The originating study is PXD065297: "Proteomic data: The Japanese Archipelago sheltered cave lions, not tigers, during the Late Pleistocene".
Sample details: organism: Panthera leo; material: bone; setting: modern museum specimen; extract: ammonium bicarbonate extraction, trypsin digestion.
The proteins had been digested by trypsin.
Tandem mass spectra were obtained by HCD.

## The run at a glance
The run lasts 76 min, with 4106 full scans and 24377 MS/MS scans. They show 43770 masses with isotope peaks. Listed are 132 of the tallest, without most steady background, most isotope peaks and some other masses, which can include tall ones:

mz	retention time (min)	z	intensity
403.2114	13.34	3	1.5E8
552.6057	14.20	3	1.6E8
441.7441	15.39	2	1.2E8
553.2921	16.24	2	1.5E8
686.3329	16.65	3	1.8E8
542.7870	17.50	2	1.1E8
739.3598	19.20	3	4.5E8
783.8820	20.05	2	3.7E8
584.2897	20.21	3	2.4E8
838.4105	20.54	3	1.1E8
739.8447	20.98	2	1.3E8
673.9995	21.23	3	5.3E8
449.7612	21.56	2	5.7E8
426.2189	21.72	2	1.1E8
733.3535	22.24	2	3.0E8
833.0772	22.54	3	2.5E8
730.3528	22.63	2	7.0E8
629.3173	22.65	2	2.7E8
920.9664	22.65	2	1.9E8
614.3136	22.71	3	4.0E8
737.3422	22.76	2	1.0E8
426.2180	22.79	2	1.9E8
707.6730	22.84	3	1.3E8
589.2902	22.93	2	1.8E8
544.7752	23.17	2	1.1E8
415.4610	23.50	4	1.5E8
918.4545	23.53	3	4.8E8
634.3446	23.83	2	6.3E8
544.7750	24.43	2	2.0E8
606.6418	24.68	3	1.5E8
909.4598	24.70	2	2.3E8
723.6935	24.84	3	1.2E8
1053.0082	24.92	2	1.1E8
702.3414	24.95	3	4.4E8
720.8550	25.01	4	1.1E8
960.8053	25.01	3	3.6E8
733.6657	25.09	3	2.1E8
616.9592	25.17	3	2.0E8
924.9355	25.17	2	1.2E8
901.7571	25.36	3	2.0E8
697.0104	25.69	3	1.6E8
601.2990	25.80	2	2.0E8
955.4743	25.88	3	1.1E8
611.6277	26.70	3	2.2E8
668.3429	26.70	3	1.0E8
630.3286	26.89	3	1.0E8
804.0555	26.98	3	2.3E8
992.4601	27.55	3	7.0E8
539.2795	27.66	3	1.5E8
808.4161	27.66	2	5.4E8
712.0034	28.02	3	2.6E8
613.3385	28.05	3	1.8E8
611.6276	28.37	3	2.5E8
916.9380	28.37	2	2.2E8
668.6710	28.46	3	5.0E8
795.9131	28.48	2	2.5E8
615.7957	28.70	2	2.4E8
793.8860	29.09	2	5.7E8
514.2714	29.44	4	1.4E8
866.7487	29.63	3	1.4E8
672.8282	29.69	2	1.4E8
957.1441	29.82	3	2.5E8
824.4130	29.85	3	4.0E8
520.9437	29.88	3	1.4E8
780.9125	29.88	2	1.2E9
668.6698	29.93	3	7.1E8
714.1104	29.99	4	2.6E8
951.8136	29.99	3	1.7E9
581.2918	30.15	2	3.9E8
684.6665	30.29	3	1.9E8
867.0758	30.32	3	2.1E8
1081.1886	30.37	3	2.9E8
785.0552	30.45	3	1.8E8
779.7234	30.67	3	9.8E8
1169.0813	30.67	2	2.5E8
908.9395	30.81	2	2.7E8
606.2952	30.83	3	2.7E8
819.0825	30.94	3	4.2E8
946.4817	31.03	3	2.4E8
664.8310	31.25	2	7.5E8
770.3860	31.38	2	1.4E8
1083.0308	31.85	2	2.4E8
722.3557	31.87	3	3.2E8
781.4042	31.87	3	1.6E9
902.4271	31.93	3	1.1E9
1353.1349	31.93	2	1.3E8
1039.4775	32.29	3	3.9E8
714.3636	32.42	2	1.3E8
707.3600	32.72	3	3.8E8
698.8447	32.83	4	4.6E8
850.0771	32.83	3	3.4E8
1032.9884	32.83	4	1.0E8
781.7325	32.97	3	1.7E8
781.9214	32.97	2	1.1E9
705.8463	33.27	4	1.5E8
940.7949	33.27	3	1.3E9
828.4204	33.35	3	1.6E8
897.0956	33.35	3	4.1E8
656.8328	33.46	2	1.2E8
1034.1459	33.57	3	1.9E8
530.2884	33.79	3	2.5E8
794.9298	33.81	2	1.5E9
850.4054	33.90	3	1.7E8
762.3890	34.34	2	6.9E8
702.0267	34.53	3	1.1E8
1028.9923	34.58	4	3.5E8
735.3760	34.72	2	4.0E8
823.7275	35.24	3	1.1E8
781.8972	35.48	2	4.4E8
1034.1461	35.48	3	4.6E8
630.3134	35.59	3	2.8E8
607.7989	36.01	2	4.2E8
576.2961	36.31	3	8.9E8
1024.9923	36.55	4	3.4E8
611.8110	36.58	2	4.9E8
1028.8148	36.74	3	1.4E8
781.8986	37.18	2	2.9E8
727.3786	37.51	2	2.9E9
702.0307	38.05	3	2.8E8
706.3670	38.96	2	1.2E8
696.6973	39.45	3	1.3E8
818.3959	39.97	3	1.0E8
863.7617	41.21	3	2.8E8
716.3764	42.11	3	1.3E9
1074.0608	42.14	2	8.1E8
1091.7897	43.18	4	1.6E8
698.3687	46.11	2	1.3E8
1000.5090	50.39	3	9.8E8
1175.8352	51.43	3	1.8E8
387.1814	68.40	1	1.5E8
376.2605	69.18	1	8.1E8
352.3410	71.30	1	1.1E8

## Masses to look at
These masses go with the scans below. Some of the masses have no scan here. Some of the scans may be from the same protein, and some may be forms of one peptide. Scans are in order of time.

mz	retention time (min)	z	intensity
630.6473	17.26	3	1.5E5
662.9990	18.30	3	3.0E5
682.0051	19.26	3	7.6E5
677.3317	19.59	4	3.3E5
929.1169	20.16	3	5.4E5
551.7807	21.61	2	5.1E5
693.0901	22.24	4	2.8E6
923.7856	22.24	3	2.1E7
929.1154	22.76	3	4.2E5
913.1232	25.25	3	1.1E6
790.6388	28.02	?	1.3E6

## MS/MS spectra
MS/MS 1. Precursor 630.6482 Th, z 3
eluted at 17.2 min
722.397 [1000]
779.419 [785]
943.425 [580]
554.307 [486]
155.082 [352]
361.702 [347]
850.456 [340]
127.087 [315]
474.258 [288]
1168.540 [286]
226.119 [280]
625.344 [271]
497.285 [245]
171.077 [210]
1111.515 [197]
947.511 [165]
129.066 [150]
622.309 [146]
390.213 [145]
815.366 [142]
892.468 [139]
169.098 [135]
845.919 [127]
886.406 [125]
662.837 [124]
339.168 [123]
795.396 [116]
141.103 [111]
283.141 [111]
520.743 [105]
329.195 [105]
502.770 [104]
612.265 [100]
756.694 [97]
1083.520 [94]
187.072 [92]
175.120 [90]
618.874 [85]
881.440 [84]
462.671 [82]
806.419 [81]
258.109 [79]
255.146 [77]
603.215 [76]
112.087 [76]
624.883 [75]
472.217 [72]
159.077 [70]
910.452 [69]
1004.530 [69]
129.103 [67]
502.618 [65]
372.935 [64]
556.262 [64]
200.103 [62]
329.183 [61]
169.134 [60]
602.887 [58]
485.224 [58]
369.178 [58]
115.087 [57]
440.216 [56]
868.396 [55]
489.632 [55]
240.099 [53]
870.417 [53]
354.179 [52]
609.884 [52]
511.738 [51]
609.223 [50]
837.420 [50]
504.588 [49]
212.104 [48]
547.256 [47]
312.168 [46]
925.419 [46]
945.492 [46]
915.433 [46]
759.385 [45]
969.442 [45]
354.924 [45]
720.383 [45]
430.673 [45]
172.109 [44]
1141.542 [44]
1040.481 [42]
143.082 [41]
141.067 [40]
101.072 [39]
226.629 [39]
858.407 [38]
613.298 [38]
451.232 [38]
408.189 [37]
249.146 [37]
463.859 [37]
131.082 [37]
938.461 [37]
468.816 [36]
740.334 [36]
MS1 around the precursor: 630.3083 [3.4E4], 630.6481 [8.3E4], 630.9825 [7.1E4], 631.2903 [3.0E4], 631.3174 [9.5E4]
Ranked matches:
1) AGATGDRGEAGPAGPAGPAGPR, probability 99%
Peak identities:
m/z 101.072: a2
m/z 112.087: R-NH3 immonium
m/z 127.087: GP-CO internal
m/z 129.066: b2
m/z 131.082: TG-CO internal
m/z 141.067: TG-H2O internal
m/z 141.103: PA-CO internal
m/z 155.082: GP internal
m/z 159.077: TG internal
m/z 169.098: PA internal
m/z 172.109: a3
m/z 175.120: y1
m/z 187.072: GE internal
m/z 200.103: b3
m/z 226.119: AGP internal
m/z 240.099: GEA-H2O internal
m/z 249.146: y5²⁺
m/z 255.146: y2-NH3
m/z 258.109: GEA internal
m/z 283.141: b4-H2O
m/z 312.168: y3-NH3
m/z 329.195: y3
m/z 361.702: y8²⁺
m/z 390.213: y9²⁺
m/z 408.189: b9²⁺
m/z 451.232: PAGPAG internal
m/z 472.217: b11²⁺
m/z 474.258: y11²⁺
m/z 497.285: y5
m/z 502.770: y12²⁺
m/z 511.738: b12-H2O²⁺
m/z 520.743: b12²⁺
m/z 547.256: b13-H2O²⁺
m/z 554.307: y6
m/z 556.262: b13²⁺
m/z 622.309: y15-H2O²⁺
m/z 625.344: y7
m/z 722.397: y8
m/z 779.419: y9
m/z 795.396: y18²⁺
m/z 815.366: b9
m/z 845.919: y19²⁺
m/z 850.456: y10
m/z 858.407: b21²⁺
m/z 868.396: b10-H2O
m/z 881.440: y20²⁺
m/z 886.406: b10
m/z 915.433: a11
m/z 925.419: b11-H2O
m/z 943.425: b11
m/z 947.511: y11
m/z 1004.530: y12
m/z 1040.481: b12
m/z 1083.520: a13
m/z 1111.515: b13
m/z 1168.540: b14

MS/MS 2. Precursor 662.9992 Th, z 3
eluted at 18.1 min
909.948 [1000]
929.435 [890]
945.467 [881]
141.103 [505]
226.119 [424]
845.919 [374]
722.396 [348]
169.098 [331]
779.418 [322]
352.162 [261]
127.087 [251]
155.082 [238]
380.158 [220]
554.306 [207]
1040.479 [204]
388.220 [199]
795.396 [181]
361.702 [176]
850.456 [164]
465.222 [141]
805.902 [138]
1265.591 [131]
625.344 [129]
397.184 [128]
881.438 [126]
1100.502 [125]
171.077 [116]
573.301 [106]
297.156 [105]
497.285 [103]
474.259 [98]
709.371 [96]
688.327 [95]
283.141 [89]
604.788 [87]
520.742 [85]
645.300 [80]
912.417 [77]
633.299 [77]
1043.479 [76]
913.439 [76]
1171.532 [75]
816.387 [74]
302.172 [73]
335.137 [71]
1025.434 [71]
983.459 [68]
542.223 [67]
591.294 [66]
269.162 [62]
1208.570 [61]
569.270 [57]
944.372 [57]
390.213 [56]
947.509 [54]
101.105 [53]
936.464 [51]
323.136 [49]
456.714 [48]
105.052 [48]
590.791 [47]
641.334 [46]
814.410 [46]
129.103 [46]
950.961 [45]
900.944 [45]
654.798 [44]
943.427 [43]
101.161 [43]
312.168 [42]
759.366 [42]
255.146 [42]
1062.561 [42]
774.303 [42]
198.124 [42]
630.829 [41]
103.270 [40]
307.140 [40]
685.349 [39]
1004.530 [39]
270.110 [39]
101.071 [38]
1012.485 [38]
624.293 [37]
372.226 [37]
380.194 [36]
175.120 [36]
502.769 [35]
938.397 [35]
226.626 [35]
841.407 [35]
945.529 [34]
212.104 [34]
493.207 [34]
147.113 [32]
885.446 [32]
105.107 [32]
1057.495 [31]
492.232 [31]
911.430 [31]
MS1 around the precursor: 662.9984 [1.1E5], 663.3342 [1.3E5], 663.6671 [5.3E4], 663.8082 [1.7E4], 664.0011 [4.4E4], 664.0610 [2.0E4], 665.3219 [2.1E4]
Compared with scan 1, the neutral mass is about 97.05 Da heavier. Recurring here: that scan's y10, y11, y11²⁺, y12, y12²⁺, y18²⁺, y19²⁺ and y20²⁺. Shifted by that mass, divided by the ion's charge: that scan's b2 to 226.119 (b3 here), b3 to 297.156 (b4 here), b9 to 912.417 (b10 here), b9²⁺ to 456.714 (b10²⁺ here), b10 to 983.459 (b11 here).
Ranked matches:
1) PAGATGDRGEAGPAGPAGPAGPR, probability 99%
Peak identities:
m/z 127.087: GP-CO internal
m/z 141.103: a2
m/z 155.082: GP internal
m/z 169.098: b2
m/z 175.120: y1
m/z 198.124: a3
m/z 226.119: b3
m/z 255.146: y2-NH3
m/z 269.162: a4
m/z 283.141: GPAG internal
m/z 297.156: b4
m/z 312.168: y3-NH3
m/z 361.702: y8²⁺
m/z 380.194: b5-H2O
m/z 390.213: y9²⁺
m/z 456.714: b10²⁺
m/z 474.259: y11²⁺
m/z 492.232: b11²⁺
m/z 497.285: y5
m/z 502.769: y12²⁺
m/z 520.742: b12²⁺
m/z 554.306: y6
m/z 569.270: b13²⁺
m/z 604.788: b14²⁺
m/z 624.293: b15-H2O²⁺
m/z 625.344: y7
m/z 633.299: b15²⁺
m/z 709.371: y16²⁺
m/z 722.396: y8
m/z 779.418: y9
m/z 795.396: y18²⁺
m/z 845.919: y19²⁺
m/z 850.456: y10
m/z 881.438: y20²⁺
m/z 900.944: y21-H2O²⁺
m/z 909.948: y21²⁺
m/z 912.417: b10
m/z 936.464: y22-H2O²⁺
m/z 945.467: y22²⁺
m/z 947.509: y11
m/z 983.459: b11
m/z 1004.530: y12
m/z 1012.485: a12
m/z 1040.479: b12
m/z 1208.570: b14
m/z 1265.591: b15

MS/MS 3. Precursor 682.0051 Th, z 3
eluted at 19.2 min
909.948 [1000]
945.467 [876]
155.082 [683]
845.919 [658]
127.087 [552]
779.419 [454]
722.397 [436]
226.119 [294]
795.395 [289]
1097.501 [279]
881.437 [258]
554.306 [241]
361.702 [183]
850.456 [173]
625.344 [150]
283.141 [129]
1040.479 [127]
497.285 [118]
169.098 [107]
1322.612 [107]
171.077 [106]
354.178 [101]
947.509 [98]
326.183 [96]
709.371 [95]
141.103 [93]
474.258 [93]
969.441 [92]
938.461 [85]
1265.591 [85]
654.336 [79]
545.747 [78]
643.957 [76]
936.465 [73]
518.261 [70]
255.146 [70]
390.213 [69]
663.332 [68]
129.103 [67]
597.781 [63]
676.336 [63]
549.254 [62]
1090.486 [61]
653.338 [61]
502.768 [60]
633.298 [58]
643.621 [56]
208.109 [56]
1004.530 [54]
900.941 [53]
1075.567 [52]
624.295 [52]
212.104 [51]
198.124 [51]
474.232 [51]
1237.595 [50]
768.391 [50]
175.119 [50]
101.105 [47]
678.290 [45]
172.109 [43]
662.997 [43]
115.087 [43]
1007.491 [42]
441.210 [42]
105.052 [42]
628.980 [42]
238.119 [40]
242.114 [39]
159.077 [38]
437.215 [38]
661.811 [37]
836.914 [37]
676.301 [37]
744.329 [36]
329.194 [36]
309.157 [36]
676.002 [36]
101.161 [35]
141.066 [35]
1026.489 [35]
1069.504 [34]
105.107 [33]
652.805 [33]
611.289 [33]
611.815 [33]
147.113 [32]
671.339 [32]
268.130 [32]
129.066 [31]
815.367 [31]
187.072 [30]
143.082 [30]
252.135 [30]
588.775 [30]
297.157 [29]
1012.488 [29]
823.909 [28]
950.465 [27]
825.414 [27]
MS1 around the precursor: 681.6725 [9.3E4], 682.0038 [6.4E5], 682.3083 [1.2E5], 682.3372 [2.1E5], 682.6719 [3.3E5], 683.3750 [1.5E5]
Relative to scan 2, the neutral mass is about 57.02 Da heavier. Shared peaks include scan 2's y12, y12²⁺, y16²⁺, y18²⁺, y19²⁺, y20²⁺, y21²⁺ and y22²⁺. Moved by the same mass: that scan's b2 to 226.119 (b3 here), b3 to 283.141 (b4 here), b4 to 354.178 (b5 here), b10 to 969.441 (b11 here), b11 to 1040.479 (b12 here).
Ranked matches:
1) GPAGATGDRGEAGPAGPAGPAGPR, probability 99%
Peak identities:
m/z 127.087: a2
m/z 129.066: AG internal
m/z 141.066: TG-H2O internal
m/z 141.103: PA-CO internal
m/z 155.082: b2
m/z 159.077: TG internal
m/z 169.098: PA internal
m/z 175.119: y1
m/z 187.072: GE internal
m/z 198.124: a3
m/z 208.109: b3-H2O
m/z 226.119: b3
m/z 255.146: y2-NH3
m/z 283.141: b4
m/z 297.157: PAGA internal
m/z 326.183: a5
m/z 329.194: y3
m/z 354.178: b5
m/z 361.702: y8²⁺
m/z 390.213: y9²⁺
m/z 437.215: b6-H2O
m/z 474.258: y11²⁺
m/z 497.285: y5
m/z 502.768: y12²⁺
m/z 549.254: b13²⁺
m/z 554.306: y6
m/z 588.775: b14-H2O²⁺
m/z 597.781: b14²⁺
m/z 624.295: b15-H2O²⁺
m/z 625.344: y7
m/z 633.298: b15²⁺
m/z 652.805: b16-H2O²⁺
m/z 661.811: b16²⁺
m/z 662.997: y23³⁺
m/z 663.332: y23³⁺ isotope
m/z 676.002: parent-H2O³⁺
m/z 676.336: parent-NH3³⁺
m/z 709.371: y16²⁺
m/z 722.397: y8
m/z 779.419: y9
m/z 795.395: y18²⁺
m/z 836.914: y19-H2O²⁺
m/z 845.919: y19²⁺
m/z 850.456: y10
m/z 881.437: y20²⁺
m/z 900.941: y21-H2O²⁺
m/z 909.948: y21²⁺
m/z 936.465: y22-H2O²⁺
m/z 945.467: y22²⁺
m/z 947.509: y11
m/z 969.441: b11
m/z 1004.530: y12
m/z 1012.488: a12
m/z 1040.479: b12
m/z 1069.504: a13
m/z 1075.567: y13
m/z 1097.501: b13
m/z 1237.595: a15
m/z 1265.591: b15
m/z 1322.612: b16

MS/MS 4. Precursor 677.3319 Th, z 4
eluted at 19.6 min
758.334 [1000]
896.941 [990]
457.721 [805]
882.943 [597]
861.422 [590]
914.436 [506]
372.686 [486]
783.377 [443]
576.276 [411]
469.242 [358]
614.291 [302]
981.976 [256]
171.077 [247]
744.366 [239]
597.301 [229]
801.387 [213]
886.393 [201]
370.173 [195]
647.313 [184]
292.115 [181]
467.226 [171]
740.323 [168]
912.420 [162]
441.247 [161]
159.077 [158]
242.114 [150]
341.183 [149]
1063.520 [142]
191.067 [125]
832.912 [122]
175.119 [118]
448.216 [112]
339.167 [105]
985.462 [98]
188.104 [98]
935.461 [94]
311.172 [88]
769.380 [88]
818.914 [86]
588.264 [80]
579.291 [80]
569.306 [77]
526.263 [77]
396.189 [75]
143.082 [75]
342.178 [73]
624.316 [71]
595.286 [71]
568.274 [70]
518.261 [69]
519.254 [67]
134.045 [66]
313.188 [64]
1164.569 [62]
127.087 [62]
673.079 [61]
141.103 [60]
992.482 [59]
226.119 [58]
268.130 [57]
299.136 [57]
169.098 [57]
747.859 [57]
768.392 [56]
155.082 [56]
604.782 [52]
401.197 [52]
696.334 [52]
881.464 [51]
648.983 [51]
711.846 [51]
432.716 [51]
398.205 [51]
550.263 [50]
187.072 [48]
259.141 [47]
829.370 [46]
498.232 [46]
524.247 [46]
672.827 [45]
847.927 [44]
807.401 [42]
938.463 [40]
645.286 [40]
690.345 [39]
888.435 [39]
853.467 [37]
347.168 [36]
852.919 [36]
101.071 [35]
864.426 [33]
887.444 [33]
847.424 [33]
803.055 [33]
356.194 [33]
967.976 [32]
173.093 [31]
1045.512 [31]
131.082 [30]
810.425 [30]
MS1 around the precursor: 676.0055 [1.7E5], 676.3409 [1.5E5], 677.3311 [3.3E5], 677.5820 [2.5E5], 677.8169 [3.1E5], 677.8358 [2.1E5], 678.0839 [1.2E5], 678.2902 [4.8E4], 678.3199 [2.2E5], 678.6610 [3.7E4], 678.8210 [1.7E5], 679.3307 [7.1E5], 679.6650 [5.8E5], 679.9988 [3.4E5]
Ranked matches:
1) GEIGNP(ox)GRDGARGAP(ox)GAVGAP(ox)GPAGATGDR, probability 60%
2) something else, probability 40%
Peak identities:
m/z 127.087: GP-CO internal
m/z 141.103: PA-CO internal
m/z 143.082: P(ox)G-CO internal
m/z 155.082: GP internal
m/z 159.077: a2
m/z 169.098: PA internal
m/z 171.077: P(ox)G internal
m/z 173.093: AT internal
m/z 175.119: y1
m/z 187.072: b2
m/z 226.119: GPA internal
m/z 242.114: GAP(ox) internal
m/z 268.130: P(ox)GP internal
m/z 299.136: GAP(ox)G internal
m/z 339.167: b4-H2O
m/z 341.183: P(ox)GAV internal
m/z 347.168: y3
m/z 372.686: y8²⁺
m/z 396.189: P(ox)GPAG internal
m/z 398.205: IGNP(ox) internal
m/z 401.197: y9²⁺
m/z 448.216: y4
m/z 457.721: y10²⁺
m/z 467.226: P(ox)GPAGA internal
m/z 469.242: P(ox)GAVGA internal
m/z 519.254: y5
m/z 576.276: y6
m/z 647.313: y7
m/z 672.827: parent-H2O⁴⁺
m/z 673.079: parent-NH3⁴⁺
m/z 744.366: y8
m/z 747.859: b16²⁺
m/z 783.377: b17²⁺
m/z 801.387: y9
m/z 803.055: y27³⁺
m/z 832.912: b18²⁺
m/z 861.422: b19²⁺
m/z 888.435: b20-NH3²⁺
m/z 896.941: b20²⁺
m/z 912.420: b9
m/z 914.436: y10
m/z 981.976: b22²⁺

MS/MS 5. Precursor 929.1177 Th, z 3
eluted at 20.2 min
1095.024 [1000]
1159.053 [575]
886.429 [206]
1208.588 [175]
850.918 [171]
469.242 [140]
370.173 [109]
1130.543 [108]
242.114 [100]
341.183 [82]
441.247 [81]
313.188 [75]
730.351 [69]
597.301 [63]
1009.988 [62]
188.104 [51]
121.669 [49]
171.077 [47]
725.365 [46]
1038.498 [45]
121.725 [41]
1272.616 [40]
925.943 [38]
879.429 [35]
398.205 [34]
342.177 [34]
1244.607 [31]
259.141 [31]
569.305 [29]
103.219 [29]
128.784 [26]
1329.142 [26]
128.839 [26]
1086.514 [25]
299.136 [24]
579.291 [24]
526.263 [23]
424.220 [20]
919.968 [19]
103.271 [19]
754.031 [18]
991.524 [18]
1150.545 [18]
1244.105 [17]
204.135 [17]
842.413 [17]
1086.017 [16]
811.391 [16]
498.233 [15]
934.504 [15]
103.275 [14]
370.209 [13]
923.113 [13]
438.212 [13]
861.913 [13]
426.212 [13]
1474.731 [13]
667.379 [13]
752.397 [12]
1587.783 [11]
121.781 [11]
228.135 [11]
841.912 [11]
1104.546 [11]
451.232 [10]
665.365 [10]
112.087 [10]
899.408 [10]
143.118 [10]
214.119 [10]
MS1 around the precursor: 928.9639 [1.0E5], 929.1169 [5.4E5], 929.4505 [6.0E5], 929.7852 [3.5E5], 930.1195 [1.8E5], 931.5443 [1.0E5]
Ranked matches:
1) GAP(ox)GAVGAP(ox)GPAGATGDRGEAGP(ox)AGP(ox)AGPAGPR, probability 5%
2) GAP(ox)GAVGAP(ox)GPAGATGDRGEAGP(ox)AGPAGP(ox)AGPR, probability 5%
3) GAP(ox)GAVGAP(ox)GPAGATGDRGEAGP(ox)AGPAGPAGP(ox)R, probability 5%
4) GAP(ox)GAVGAP(ox)GPAGATGDRGEAGPAGP(ox)AGP(ox)AGPR, probability 5%
5) something else, probability 80%
Peak identities (best match):
m/z 112.087: R-NH3 immonium
m/z 171.077: P(ox)G internal
m/z 214.119: a3
m/z 228.135: GAV internal
m/z 242.114: b3
m/z 299.136: b4
m/z 341.183: P(ox)GAV internal
m/z 342.177: a5
m/z 370.173: b5
m/z 398.205: P(ox)GAVG internal
m/z 441.247: a6
m/z 451.232: b6-H2O
m/z 469.242: b6
m/z 526.263: b7
m/z 569.305: a8
m/z 579.291: b8-H2O
m/z 597.301: b8
m/z 725.365: y16²⁺
m/z 811.391: y18²⁺
m/z 861.913: y19²⁺
m/z 886.429: y31³⁺
m/z 923.113: parent-H2O³⁺
m/z 925.943: y21²⁺
m/z 1009.988: y23²⁺
m/z 1038.498: y24²⁺
m/z 1086.017: y25-H2O²⁺
m/z 1086.514: y25-NH3²⁺
m/z 1095.024: y25²⁺
m/z 1130.543: y26²⁺
m/z 1150.545: y27-NH3²⁺
m/z 1159.053: y27²⁺
m/z 1208.588: y28²⁺
m/z 1244.105: y29²⁺
m/z 1244.607: y29²⁺ isotope
m/z 1272.616: y30²⁺
m/z 1329.142: y31²⁺

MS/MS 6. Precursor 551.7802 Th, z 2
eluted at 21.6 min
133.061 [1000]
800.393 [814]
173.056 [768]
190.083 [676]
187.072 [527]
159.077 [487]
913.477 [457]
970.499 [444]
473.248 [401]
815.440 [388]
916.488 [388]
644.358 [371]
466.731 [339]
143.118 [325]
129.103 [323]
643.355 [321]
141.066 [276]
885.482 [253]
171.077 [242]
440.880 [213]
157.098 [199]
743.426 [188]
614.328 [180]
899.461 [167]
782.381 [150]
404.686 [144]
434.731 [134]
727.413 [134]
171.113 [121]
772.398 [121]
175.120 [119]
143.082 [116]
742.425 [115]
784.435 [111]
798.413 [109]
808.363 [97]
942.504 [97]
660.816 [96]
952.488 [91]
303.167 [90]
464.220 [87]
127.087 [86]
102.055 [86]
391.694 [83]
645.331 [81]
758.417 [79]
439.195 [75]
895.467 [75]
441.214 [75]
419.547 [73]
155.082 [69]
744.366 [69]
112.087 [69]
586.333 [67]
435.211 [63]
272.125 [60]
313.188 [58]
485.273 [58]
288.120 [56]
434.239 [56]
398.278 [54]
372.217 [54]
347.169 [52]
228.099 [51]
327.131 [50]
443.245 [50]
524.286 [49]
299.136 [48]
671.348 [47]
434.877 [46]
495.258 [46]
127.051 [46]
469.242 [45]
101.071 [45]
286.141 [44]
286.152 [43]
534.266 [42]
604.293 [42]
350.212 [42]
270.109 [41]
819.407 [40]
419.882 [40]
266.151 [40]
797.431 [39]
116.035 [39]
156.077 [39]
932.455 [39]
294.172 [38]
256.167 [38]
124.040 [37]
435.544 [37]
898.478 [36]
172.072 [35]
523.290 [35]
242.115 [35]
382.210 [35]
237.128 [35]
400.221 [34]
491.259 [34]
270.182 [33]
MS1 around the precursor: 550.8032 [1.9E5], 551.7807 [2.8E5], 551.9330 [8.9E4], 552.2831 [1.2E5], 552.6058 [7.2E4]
Ranked matches:
1) GETGLRGEIGN, probability 99%
Peak identities:
m/z 102.055: E immonium
m/z 112.087: R-NH3 immonium
m/z 116.035: y1-NH3
m/z 133.061: y1
m/z 143.118: GL-CO internal
m/z 159.077: a2
m/z 171.113: GL internal
m/z 172.072: y2-H2O
m/z 173.056: y2-NH3
m/z 187.072: b2
m/z 190.083: y2
m/z 270.109: b3-H2O
m/z 286.141: y3-NH3
m/z 288.120: b3
m/z 303.167: y3
m/z 327.131: b4-H2O
m/z 391.694: b8-H2O²⁺
m/z 586.333: a6
m/z 614.328: b6
m/z 643.355: a7
m/z 645.331: y6
m/z 671.348: b7
m/z 758.417: y7
m/z 772.398: a8
m/z 782.381: b8-H2O
m/z 797.431: y8-H2O
m/z 798.413: y8-NH3
m/z 800.393: b8
m/z 815.440: y8
m/z 885.482: a9
m/z 895.467: b9-H2O
m/z 898.478: y9-H2O
m/z 899.461: y9-NH3
m/z 913.477: b9
m/z 916.488: y9
m/z 942.504: a10
m/z 952.488: b10-H2O
m/z 970.499: b10

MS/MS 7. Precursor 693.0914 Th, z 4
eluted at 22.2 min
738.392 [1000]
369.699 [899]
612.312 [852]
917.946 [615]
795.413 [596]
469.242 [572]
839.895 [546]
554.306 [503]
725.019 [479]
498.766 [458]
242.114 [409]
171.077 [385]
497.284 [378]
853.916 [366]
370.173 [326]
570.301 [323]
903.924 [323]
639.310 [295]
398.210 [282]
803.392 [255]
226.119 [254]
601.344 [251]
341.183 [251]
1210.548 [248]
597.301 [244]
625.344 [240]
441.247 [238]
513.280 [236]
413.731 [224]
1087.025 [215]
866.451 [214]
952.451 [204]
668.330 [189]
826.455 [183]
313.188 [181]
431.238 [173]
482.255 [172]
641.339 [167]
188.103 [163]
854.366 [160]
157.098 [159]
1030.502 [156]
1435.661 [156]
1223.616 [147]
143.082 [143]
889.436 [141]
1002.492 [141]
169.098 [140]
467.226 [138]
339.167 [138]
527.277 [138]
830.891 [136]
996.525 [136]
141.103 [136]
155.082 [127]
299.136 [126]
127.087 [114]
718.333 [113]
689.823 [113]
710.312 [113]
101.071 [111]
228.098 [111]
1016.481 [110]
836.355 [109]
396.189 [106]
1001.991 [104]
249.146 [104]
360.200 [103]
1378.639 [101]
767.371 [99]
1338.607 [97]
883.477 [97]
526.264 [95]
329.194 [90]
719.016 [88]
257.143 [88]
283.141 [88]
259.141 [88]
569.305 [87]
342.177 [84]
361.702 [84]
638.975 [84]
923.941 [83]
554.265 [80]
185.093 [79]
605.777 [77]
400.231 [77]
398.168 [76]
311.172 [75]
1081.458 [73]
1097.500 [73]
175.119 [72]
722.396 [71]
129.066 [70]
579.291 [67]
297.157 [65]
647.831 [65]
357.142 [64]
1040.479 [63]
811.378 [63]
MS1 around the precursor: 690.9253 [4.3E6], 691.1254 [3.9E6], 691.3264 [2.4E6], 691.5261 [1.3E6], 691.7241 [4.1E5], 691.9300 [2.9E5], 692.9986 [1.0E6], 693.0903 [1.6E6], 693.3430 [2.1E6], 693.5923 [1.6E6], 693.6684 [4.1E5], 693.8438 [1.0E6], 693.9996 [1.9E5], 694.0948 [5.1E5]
Relative to scan 3, this peptide measures about 725.34 Da heavier. Recurring here: scan 3's y1, y3, y5, y6 and y7.
Ranked matches:
1) GAP(ox)GAVGAP(ox)GPAGATGDRGEAGPAGP(ox)AGPAGPR, probability 50%
2) GAP(ox)GAVGAP(ox)GPAGATGDRGEAGPAGPAGP(ox)AGPR, probability 20%
3) something else, probability 30%
Peak identities (best match):
m/z 101.071: a2
m/z 127.087: GP-CO internal
m/z 129.066: b2
m/z 141.103: PA-CO internal
m/z 143.082: P(ox)G-CO internal
m/z 155.082: GP internal
m/z 157.098: VG internal
m/z 169.098: PA internal
m/z 171.077: P(ox)G internal
m/z 175.119: y1
m/z 185.093: AP(ox) internal
m/z 226.119: GPA internal
m/z 242.114: b3
m/z 249.146: y5²⁺
m/z 283.141: GPAG internal
m/z 297.157: PAGA internal
m/z 299.136: b4
m/z 329.194: y3
m/z 339.167: AP(ox)GP internal
m/z 341.183: P(ox)GAV internal
m/z 342.177: a5
m/z 369.699: y8²⁺
m/z 370.173: b5
m/z 396.189: P(ox)GPAG internal
m/z 398.210: y9²⁺
m/z 400.231: y4
m/z 441.247: a6
m/z 467.226: P(ox)GPAGA internal
m/z 469.242: b6
m/z 482.255: y11²⁺
m/z 497.284: y5
m/z 526.264: b7
m/z 554.306: y6
m/z 569.305: a8
m/z 579.291: b8-H2O
m/z 597.301: b8
m/z 625.344: y7
m/z 668.330: y23³⁺
m/z 725.019: y25³⁺
m/z 738.392: y8
m/z 767.371: b10
m/z 795.413: y9
m/z 803.392: y18²⁺
m/z 830.891: b20-H2O²⁺
m/z 839.895: b20²⁺
m/z 853.916: y19²⁺
m/z 866.451: y10
m/z 889.436: y20²⁺
m/z 903.924: b22²⁺
m/z 917.946: y21²⁺
m/z 952.451: b23²⁺
m/z 1001.991: y23²⁺
m/z 1002.492: y23²⁺ isotope
m/z 1016.481: b25²⁺
m/z 1030.502: y24²⁺
m/z 1087.025: y25²⁺

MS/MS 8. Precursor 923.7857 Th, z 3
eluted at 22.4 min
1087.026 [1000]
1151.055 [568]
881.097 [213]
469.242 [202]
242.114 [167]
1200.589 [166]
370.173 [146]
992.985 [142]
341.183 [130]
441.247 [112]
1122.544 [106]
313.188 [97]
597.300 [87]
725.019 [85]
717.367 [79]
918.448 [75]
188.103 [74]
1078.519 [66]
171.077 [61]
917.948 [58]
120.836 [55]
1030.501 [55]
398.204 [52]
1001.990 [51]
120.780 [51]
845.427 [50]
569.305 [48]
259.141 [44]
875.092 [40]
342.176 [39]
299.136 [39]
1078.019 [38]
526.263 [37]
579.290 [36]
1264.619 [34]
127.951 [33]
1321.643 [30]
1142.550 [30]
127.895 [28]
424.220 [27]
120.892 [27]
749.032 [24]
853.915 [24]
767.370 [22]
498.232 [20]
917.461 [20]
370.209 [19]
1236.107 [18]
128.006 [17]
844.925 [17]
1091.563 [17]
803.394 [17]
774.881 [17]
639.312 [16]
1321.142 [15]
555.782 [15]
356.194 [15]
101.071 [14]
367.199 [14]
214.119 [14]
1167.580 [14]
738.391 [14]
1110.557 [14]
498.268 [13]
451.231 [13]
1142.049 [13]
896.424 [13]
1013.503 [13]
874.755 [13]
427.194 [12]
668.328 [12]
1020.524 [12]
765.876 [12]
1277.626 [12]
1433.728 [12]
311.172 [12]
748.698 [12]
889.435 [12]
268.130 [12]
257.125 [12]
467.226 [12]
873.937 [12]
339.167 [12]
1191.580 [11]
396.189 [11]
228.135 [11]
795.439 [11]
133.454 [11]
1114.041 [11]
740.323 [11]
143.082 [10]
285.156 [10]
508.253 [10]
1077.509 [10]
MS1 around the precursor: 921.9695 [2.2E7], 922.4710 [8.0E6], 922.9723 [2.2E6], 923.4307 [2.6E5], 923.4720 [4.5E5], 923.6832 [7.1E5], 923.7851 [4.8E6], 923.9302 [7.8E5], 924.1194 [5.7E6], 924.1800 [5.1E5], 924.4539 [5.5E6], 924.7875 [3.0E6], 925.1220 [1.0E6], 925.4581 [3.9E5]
Ranked matches:
1) GAP(ox)GAVGAP(ox)GPAGATGDRGEAGPAGPAGP(ox)AGPR, probability 25%
2) GAP(ox)GAVGAP(ox)GPAGATGDRGEAGPAGPAGPAGP(ox)R, probability 25%
3) GAP(ox)GAVGAP(ox)GPAGATGDRGEAGPAGP(ox)AGPAGPR, probability 25%
4) something else, probability 25%
Peak identities (best match):
m/z 101.071: a2
m/z 143.082: P(ox)G-CO internal
m/z 171.077: P(ox)G internal
m/z 214.119: a3
m/z 228.135: GAV internal
m/z 242.114: b3
m/z 268.130: P(ox)GP internal
m/z 285.156: GAVG internal
m/z 299.136: b4
m/z 339.167: AP(ox)GP internal
m/z 341.183: P(ox)GAV internal
m/z 342.176: a5
m/z 370.173: b5
m/z 396.189: P(ox)GPAG internal
m/z 398.204: P(ox)GAVG internal
m/z 441.247: a6
m/z 451.231: b6-H2O
m/z 467.226: P(ox)GPAGA internal
m/z 469.242: b6
m/z 498.268: a7
m/z 508.253: b7-H2O
m/z 526.263: b7
m/z 569.305: a8
m/z 579.290: b8-H2O
m/z 597.300: b8
m/z 639.312: y15²⁺
m/z 717.367: y16²⁺
m/z 738.391: y8
m/z 765.876: y17-H2O²⁺
m/z 767.370: b10
m/z 774.881: y17²⁺
m/z 803.394: y18²⁺
m/z 853.915: y19²⁺
m/z 881.097: y31³⁺
m/z 889.435: y20²⁺
m/z 917.948: y21²⁺
m/z 918.448: y21²⁺ isotope
m/z 992.985: y23-H2O²⁺
m/z 1001.990: y23²⁺
m/z 1020.524: y12
m/z 1030.501: y24²⁺
m/z 1078.019: y25-H2O²⁺
m/z 1078.519: y25-NH3²⁺
m/z 1087.026: y25²⁺
m/z 1091.563: y13
m/z 1122.544: y26²⁺
m/z 1142.049: y27-H2O²⁺
m/z 1142.550: y27-NH3²⁺
m/z 1151.055: y27²⁺
m/z 1191.580: y28-H2O²⁺
m/z 1200.589: y28²⁺
m/z 1236.107: y29²⁺
m/z 1264.619: y30²⁺
m/z 1277.626: y15
m/z 1321.142: y31²⁺
m/z 1321.643: y31²⁺ isotope
m/z 1433.728: y16

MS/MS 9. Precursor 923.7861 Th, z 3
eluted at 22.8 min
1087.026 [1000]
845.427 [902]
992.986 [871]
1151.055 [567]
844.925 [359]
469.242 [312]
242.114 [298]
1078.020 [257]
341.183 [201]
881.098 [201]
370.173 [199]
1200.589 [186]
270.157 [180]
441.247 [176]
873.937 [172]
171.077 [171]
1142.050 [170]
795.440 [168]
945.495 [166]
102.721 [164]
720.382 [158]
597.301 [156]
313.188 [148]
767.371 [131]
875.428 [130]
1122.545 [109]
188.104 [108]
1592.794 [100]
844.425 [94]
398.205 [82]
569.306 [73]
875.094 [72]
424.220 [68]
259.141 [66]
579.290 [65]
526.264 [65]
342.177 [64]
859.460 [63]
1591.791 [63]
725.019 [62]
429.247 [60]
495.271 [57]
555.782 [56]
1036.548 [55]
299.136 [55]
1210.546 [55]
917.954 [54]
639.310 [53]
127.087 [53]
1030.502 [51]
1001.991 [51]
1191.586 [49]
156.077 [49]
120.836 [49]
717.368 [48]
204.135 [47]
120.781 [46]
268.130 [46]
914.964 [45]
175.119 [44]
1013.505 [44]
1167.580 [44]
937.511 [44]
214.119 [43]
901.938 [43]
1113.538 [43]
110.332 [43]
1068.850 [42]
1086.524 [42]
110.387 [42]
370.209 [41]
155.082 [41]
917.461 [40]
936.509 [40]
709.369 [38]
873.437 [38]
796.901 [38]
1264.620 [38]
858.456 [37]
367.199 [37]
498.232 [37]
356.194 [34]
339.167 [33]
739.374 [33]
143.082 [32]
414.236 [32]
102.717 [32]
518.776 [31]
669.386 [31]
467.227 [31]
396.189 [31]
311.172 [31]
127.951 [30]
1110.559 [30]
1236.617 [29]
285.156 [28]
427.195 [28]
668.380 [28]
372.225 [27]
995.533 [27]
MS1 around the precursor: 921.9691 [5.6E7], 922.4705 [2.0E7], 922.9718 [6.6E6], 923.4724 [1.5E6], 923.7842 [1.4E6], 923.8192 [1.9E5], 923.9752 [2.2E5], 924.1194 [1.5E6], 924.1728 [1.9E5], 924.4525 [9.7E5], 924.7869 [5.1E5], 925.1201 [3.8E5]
Ranked matches:
1) GAP(ox)GAVGAP(ox)GPAGATGDRGEAGPAGPAGPAGP(ox)R, probability 15%
2) GAP(ox)GAVGAP(ox)GPAGATGDRGEAGPAGPAGP(ox)AGPR, probability 10%
3) GAP(ox)GAVGAP(ox)GPAGATGDRGEAGPAGP(ox)AGPAGPR, probability 5%
4) something else, probability 70%
Peak identities (best match):
m/z 127.087: GP-CO internal
m/z 143.082: P(ox)G-CO internal
m/z 155.082: GP internal
m/z 171.077: P(ox)G internal
m/z 175.119: y1
m/z 214.119: a3
m/z 242.114: b3
m/z 268.130: P(ox)GP internal
m/z 270.157: y2-H2O
m/z 285.156: GAVG internal
m/z 299.136: b4
m/z 339.167: AP(ox)GP internal
m/z 341.183: P(ox)GAV internal
m/z 342.177: a5
m/z 370.173: b5
m/z 396.189: P(ox)GPAG internal
m/z 398.205: P(ox)GAVG internal
m/z 441.247: a6
m/z 467.227: P(ox)GPAGA internal
m/z 469.242: b6
m/z 526.264: b7
m/z 569.306: a8
m/z 579.290: b8-H2O
m/z 597.301: b8
m/z 717.368: y16²⁺
m/z 739.374: a10
m/z 767.371: b10
m/z 881.098: y31³⁺
m/z 917.954: y21²⁺
m/z 992.986: y23-H2O²⁺
m/z 1001.991: y23²⁺
m/z 1030.502: y24²⁺
m/z 1078.020: y25-H2O²⁺
m/z 1087.026: y25²⁺
m/z 1113.538: y26-H2O²⁺
m/z 1122.545: y26²⁺
m/z 1142.050: y27-H2O²⁺
m/z 1151.055: y27²⁺
m/z 1191.586: y28-H2O²⁺
m/z 1200.589: y28²⁺
m/z 1264.620: y30²⁺

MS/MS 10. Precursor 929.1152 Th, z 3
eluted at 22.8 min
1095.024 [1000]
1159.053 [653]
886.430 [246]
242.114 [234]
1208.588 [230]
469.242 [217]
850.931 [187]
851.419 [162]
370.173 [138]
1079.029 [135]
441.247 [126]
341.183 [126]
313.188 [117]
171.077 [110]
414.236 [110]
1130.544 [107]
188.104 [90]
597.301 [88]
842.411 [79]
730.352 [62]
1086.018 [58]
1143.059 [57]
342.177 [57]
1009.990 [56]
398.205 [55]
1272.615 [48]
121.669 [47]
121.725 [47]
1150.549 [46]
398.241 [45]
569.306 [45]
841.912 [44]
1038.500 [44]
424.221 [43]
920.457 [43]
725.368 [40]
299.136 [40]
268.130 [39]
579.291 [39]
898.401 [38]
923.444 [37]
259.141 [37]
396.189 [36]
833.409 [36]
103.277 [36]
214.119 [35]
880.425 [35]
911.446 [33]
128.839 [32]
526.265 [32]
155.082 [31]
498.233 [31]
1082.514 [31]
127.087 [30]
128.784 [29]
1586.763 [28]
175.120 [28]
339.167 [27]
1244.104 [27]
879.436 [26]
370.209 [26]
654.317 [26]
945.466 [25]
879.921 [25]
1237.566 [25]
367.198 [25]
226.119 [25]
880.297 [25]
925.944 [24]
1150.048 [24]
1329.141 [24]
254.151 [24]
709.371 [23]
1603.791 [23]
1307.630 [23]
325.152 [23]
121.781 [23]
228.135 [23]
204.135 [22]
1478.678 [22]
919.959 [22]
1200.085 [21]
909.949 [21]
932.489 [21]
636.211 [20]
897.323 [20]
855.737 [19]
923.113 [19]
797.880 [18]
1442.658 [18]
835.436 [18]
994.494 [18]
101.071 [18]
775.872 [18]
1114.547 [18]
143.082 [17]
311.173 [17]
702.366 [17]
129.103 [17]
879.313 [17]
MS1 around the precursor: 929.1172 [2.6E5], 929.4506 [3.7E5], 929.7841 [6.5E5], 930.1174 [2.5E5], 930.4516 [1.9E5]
Ranked matches:
1) GAP(ox)GAVGAP(ox)GPAGATGDRGEAGP(ox)AGP(ox)AGPAGPR, probability 5%
2) GAP(ox)GAVGAP(ox)GPAGATGDRGEAGP(ox)AGPAGP(ox)AGPR, probability 5%
3) GAP(ox)GAVGAP(ox)GPAGATGDRGEAGP(ox)AGPAGPAGP(ox)R, probability 5%
4) GAP(ox)GAVGAP(ox)GPAGATGDRGEAGPAGPAGP(ox)AGP(ox)R, probability 5%
5) something else, probability 80%
Peak identities (best match):
m/z 101.071: a2
m/z 127.087: GP-CO internal
m/z 143.082: P(ox)G-CO internal
m/z 155.082: GP internal
m/z 171.077: P(ox)G internal
m/z 175.120: y1
m/z 214.119: a3
m/z 226.119: GPA internal
m/z 228.135: GAV internal
m/z 242.114: b3
m/z 268.130: P(ox)GP internal
m/z 299.136: b4
m/z 339.167: AP(ox)GP internal
m/z 341.183: P(ox)GAV internal
m/z 342.177: a5
m/z 370.173: b5
m/z 396.189: P(ox)GPAG internal
m/z 398.205: P(ox)GAVG internal
m/z 441.247: a6
m/z 469.242: b6
m/z 526.265: b7
m/z 569.306: a8
m/z 579.291: b8-H2O
m/z 597.301: b8
m/z 725.368: y16²⁺
m/z 886.430: y31³⁺
m/z 923.113: parent-H2O³⁺
m/z 923.444: parent-NH3³⁺
m/z 925.944: y21²⁺
m/z 1009.990: y23²⁺
m/z 1038.500: y24²⁺
m/z 1086.018: y25-H2O²⁺
m/z 1095.024: y25²⁺
m/z 1130.544: y26²⁺
m/z 1150.048: y27-H2O²⁺
m/z 1150.549: y27-NH3²⁺
m/z 1159.053: y27²⁺
m/z 1200.085: y28-NH3²⁺
m/z 1208.588: y28²⁺
m/z 1244.104: y29²⁺
m/z 1272.615: y30²⁺
m/z 1329.141: y31²⁺

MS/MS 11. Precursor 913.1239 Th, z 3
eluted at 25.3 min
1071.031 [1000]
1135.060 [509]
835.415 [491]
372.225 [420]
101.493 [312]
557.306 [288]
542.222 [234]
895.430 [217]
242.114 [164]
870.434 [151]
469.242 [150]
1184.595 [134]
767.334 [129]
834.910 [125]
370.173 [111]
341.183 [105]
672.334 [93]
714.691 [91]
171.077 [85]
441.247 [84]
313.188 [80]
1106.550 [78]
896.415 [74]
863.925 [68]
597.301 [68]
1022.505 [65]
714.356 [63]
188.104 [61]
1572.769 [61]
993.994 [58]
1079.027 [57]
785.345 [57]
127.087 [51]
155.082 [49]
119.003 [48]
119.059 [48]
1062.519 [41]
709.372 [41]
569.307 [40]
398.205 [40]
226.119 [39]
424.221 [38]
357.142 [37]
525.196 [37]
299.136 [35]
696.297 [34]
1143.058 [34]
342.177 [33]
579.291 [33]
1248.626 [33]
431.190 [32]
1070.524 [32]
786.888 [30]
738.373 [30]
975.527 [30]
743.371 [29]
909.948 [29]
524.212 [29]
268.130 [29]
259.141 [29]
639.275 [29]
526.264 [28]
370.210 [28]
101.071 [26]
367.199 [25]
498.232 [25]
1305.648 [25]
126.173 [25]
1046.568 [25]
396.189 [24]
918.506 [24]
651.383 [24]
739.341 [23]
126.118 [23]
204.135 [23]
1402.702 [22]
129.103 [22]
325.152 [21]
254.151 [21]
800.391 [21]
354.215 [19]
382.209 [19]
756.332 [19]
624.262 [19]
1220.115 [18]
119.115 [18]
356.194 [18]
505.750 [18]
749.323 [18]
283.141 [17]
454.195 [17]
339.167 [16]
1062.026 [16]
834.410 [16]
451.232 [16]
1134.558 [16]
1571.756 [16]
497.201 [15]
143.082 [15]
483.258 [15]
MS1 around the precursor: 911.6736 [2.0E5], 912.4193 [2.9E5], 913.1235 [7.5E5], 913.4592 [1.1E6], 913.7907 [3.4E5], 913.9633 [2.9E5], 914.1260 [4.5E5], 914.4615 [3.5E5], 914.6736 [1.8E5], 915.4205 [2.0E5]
Ranked matches:
1) GAP(ox)GAVGAPGPAGATGDRGEAGPAGPAGPAGPR, probability 40%
2) something else, probability 60%
Peak identities:
m/z 101.071: a2
m/z 226.119: GAP internal
m/z 242.114: b3
m/z 283.141: GAPG internal
m/z 299.136: b4
m/z 341.183: P(ox)GAV internal
m/z 342.177: a5
m/z 370.173: b5
m/z 398.205: P(ox)GAVG internal
m/z 441.247: a6
m/z 451.232: b6-H2O
m/z 469.242: b6
m/z 526.264: b7
m/z 569.307: a8
m/z 579.291: b8-H2O
m/z 597.301: b8
m/z 709.372: y16²⁺
m/z 786.888: y18-NH3²⁺
m/z 870.434: y31³⁺
m/z 909.948: y21²⁺
m/z 993.994: y23²⁺
m/z 1022.505: y24²⁺
m/z 1062.026: y25-H2O²⁺
m/z 1062.519: y25-NH3²⁺
m/z 1071.031: y25²⁺
m/z 1106.550: y26²⁺
m/z 1135.060: y27²⁺
m/z 1184.595: y28²⁺
m/z 1220.115: y29²⁺
m/z 1248.626: y30²⁺
m/z 1572.769: y18-NH3

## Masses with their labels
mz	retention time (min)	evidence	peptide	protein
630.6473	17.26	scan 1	AGATGDRGEAGPAGPAGPAGPR	COL1A2
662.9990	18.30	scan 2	PAGATGDRGEAGPAGPAGPAGPR	COL1A2
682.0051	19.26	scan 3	GPAGATGDRGEAGPAGPAGPAGPR	COL1A2
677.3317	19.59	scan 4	GEIGNP(ox)GRDGARGAP(ox)GAVGAP(ox)GPAGATGDR (uncertain)	COL1A2, if the peptide is right
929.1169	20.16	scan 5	GAP(ox)GAVGAP(ox)GPAGATGDRGEAGP(ox)AGP(ox)AGPAGPR (only a guess)	COL1A2, if the peptide is right
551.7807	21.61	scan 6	GETGLRGEIGN	COL1A2
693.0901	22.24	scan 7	GAP(ox)GAVGAP(ox)GPAGATGDRGEAGPAGP(ox)AGPAGPR (uncertain)	COL1A2, if the peptide is right
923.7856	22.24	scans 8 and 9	GAP(ox)GAVGAP(ox)GPAGATGDRGEAGPAGPAGP(ox)AGPR (only a guess)	COL1A2, if the peptide is right
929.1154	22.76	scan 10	GAP(ox)GAVGAP(ox)GPAGATGDRGEAGP(ox)AGP(ox)AGPAGPR (only a guess)	COL1A2, if the peptide is right
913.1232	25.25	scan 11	GAP(ox)GAVGAPGPAGATGDRGEAGPAGPAGPAGPR (only a guess)	COL1A2, if the peptide is right
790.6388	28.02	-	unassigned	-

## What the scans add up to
- Scans 1, 2, 3 and 6: 4 peptides of Collagen type I alpha 2 chain (COL1A2, A0A8C8XMR9, Panthera leo). These scans cover residues 659-669 and 686-709 of its 1367 residues. Scans 4, 5, 7, 8, 9, 10 and 11 may belong here too.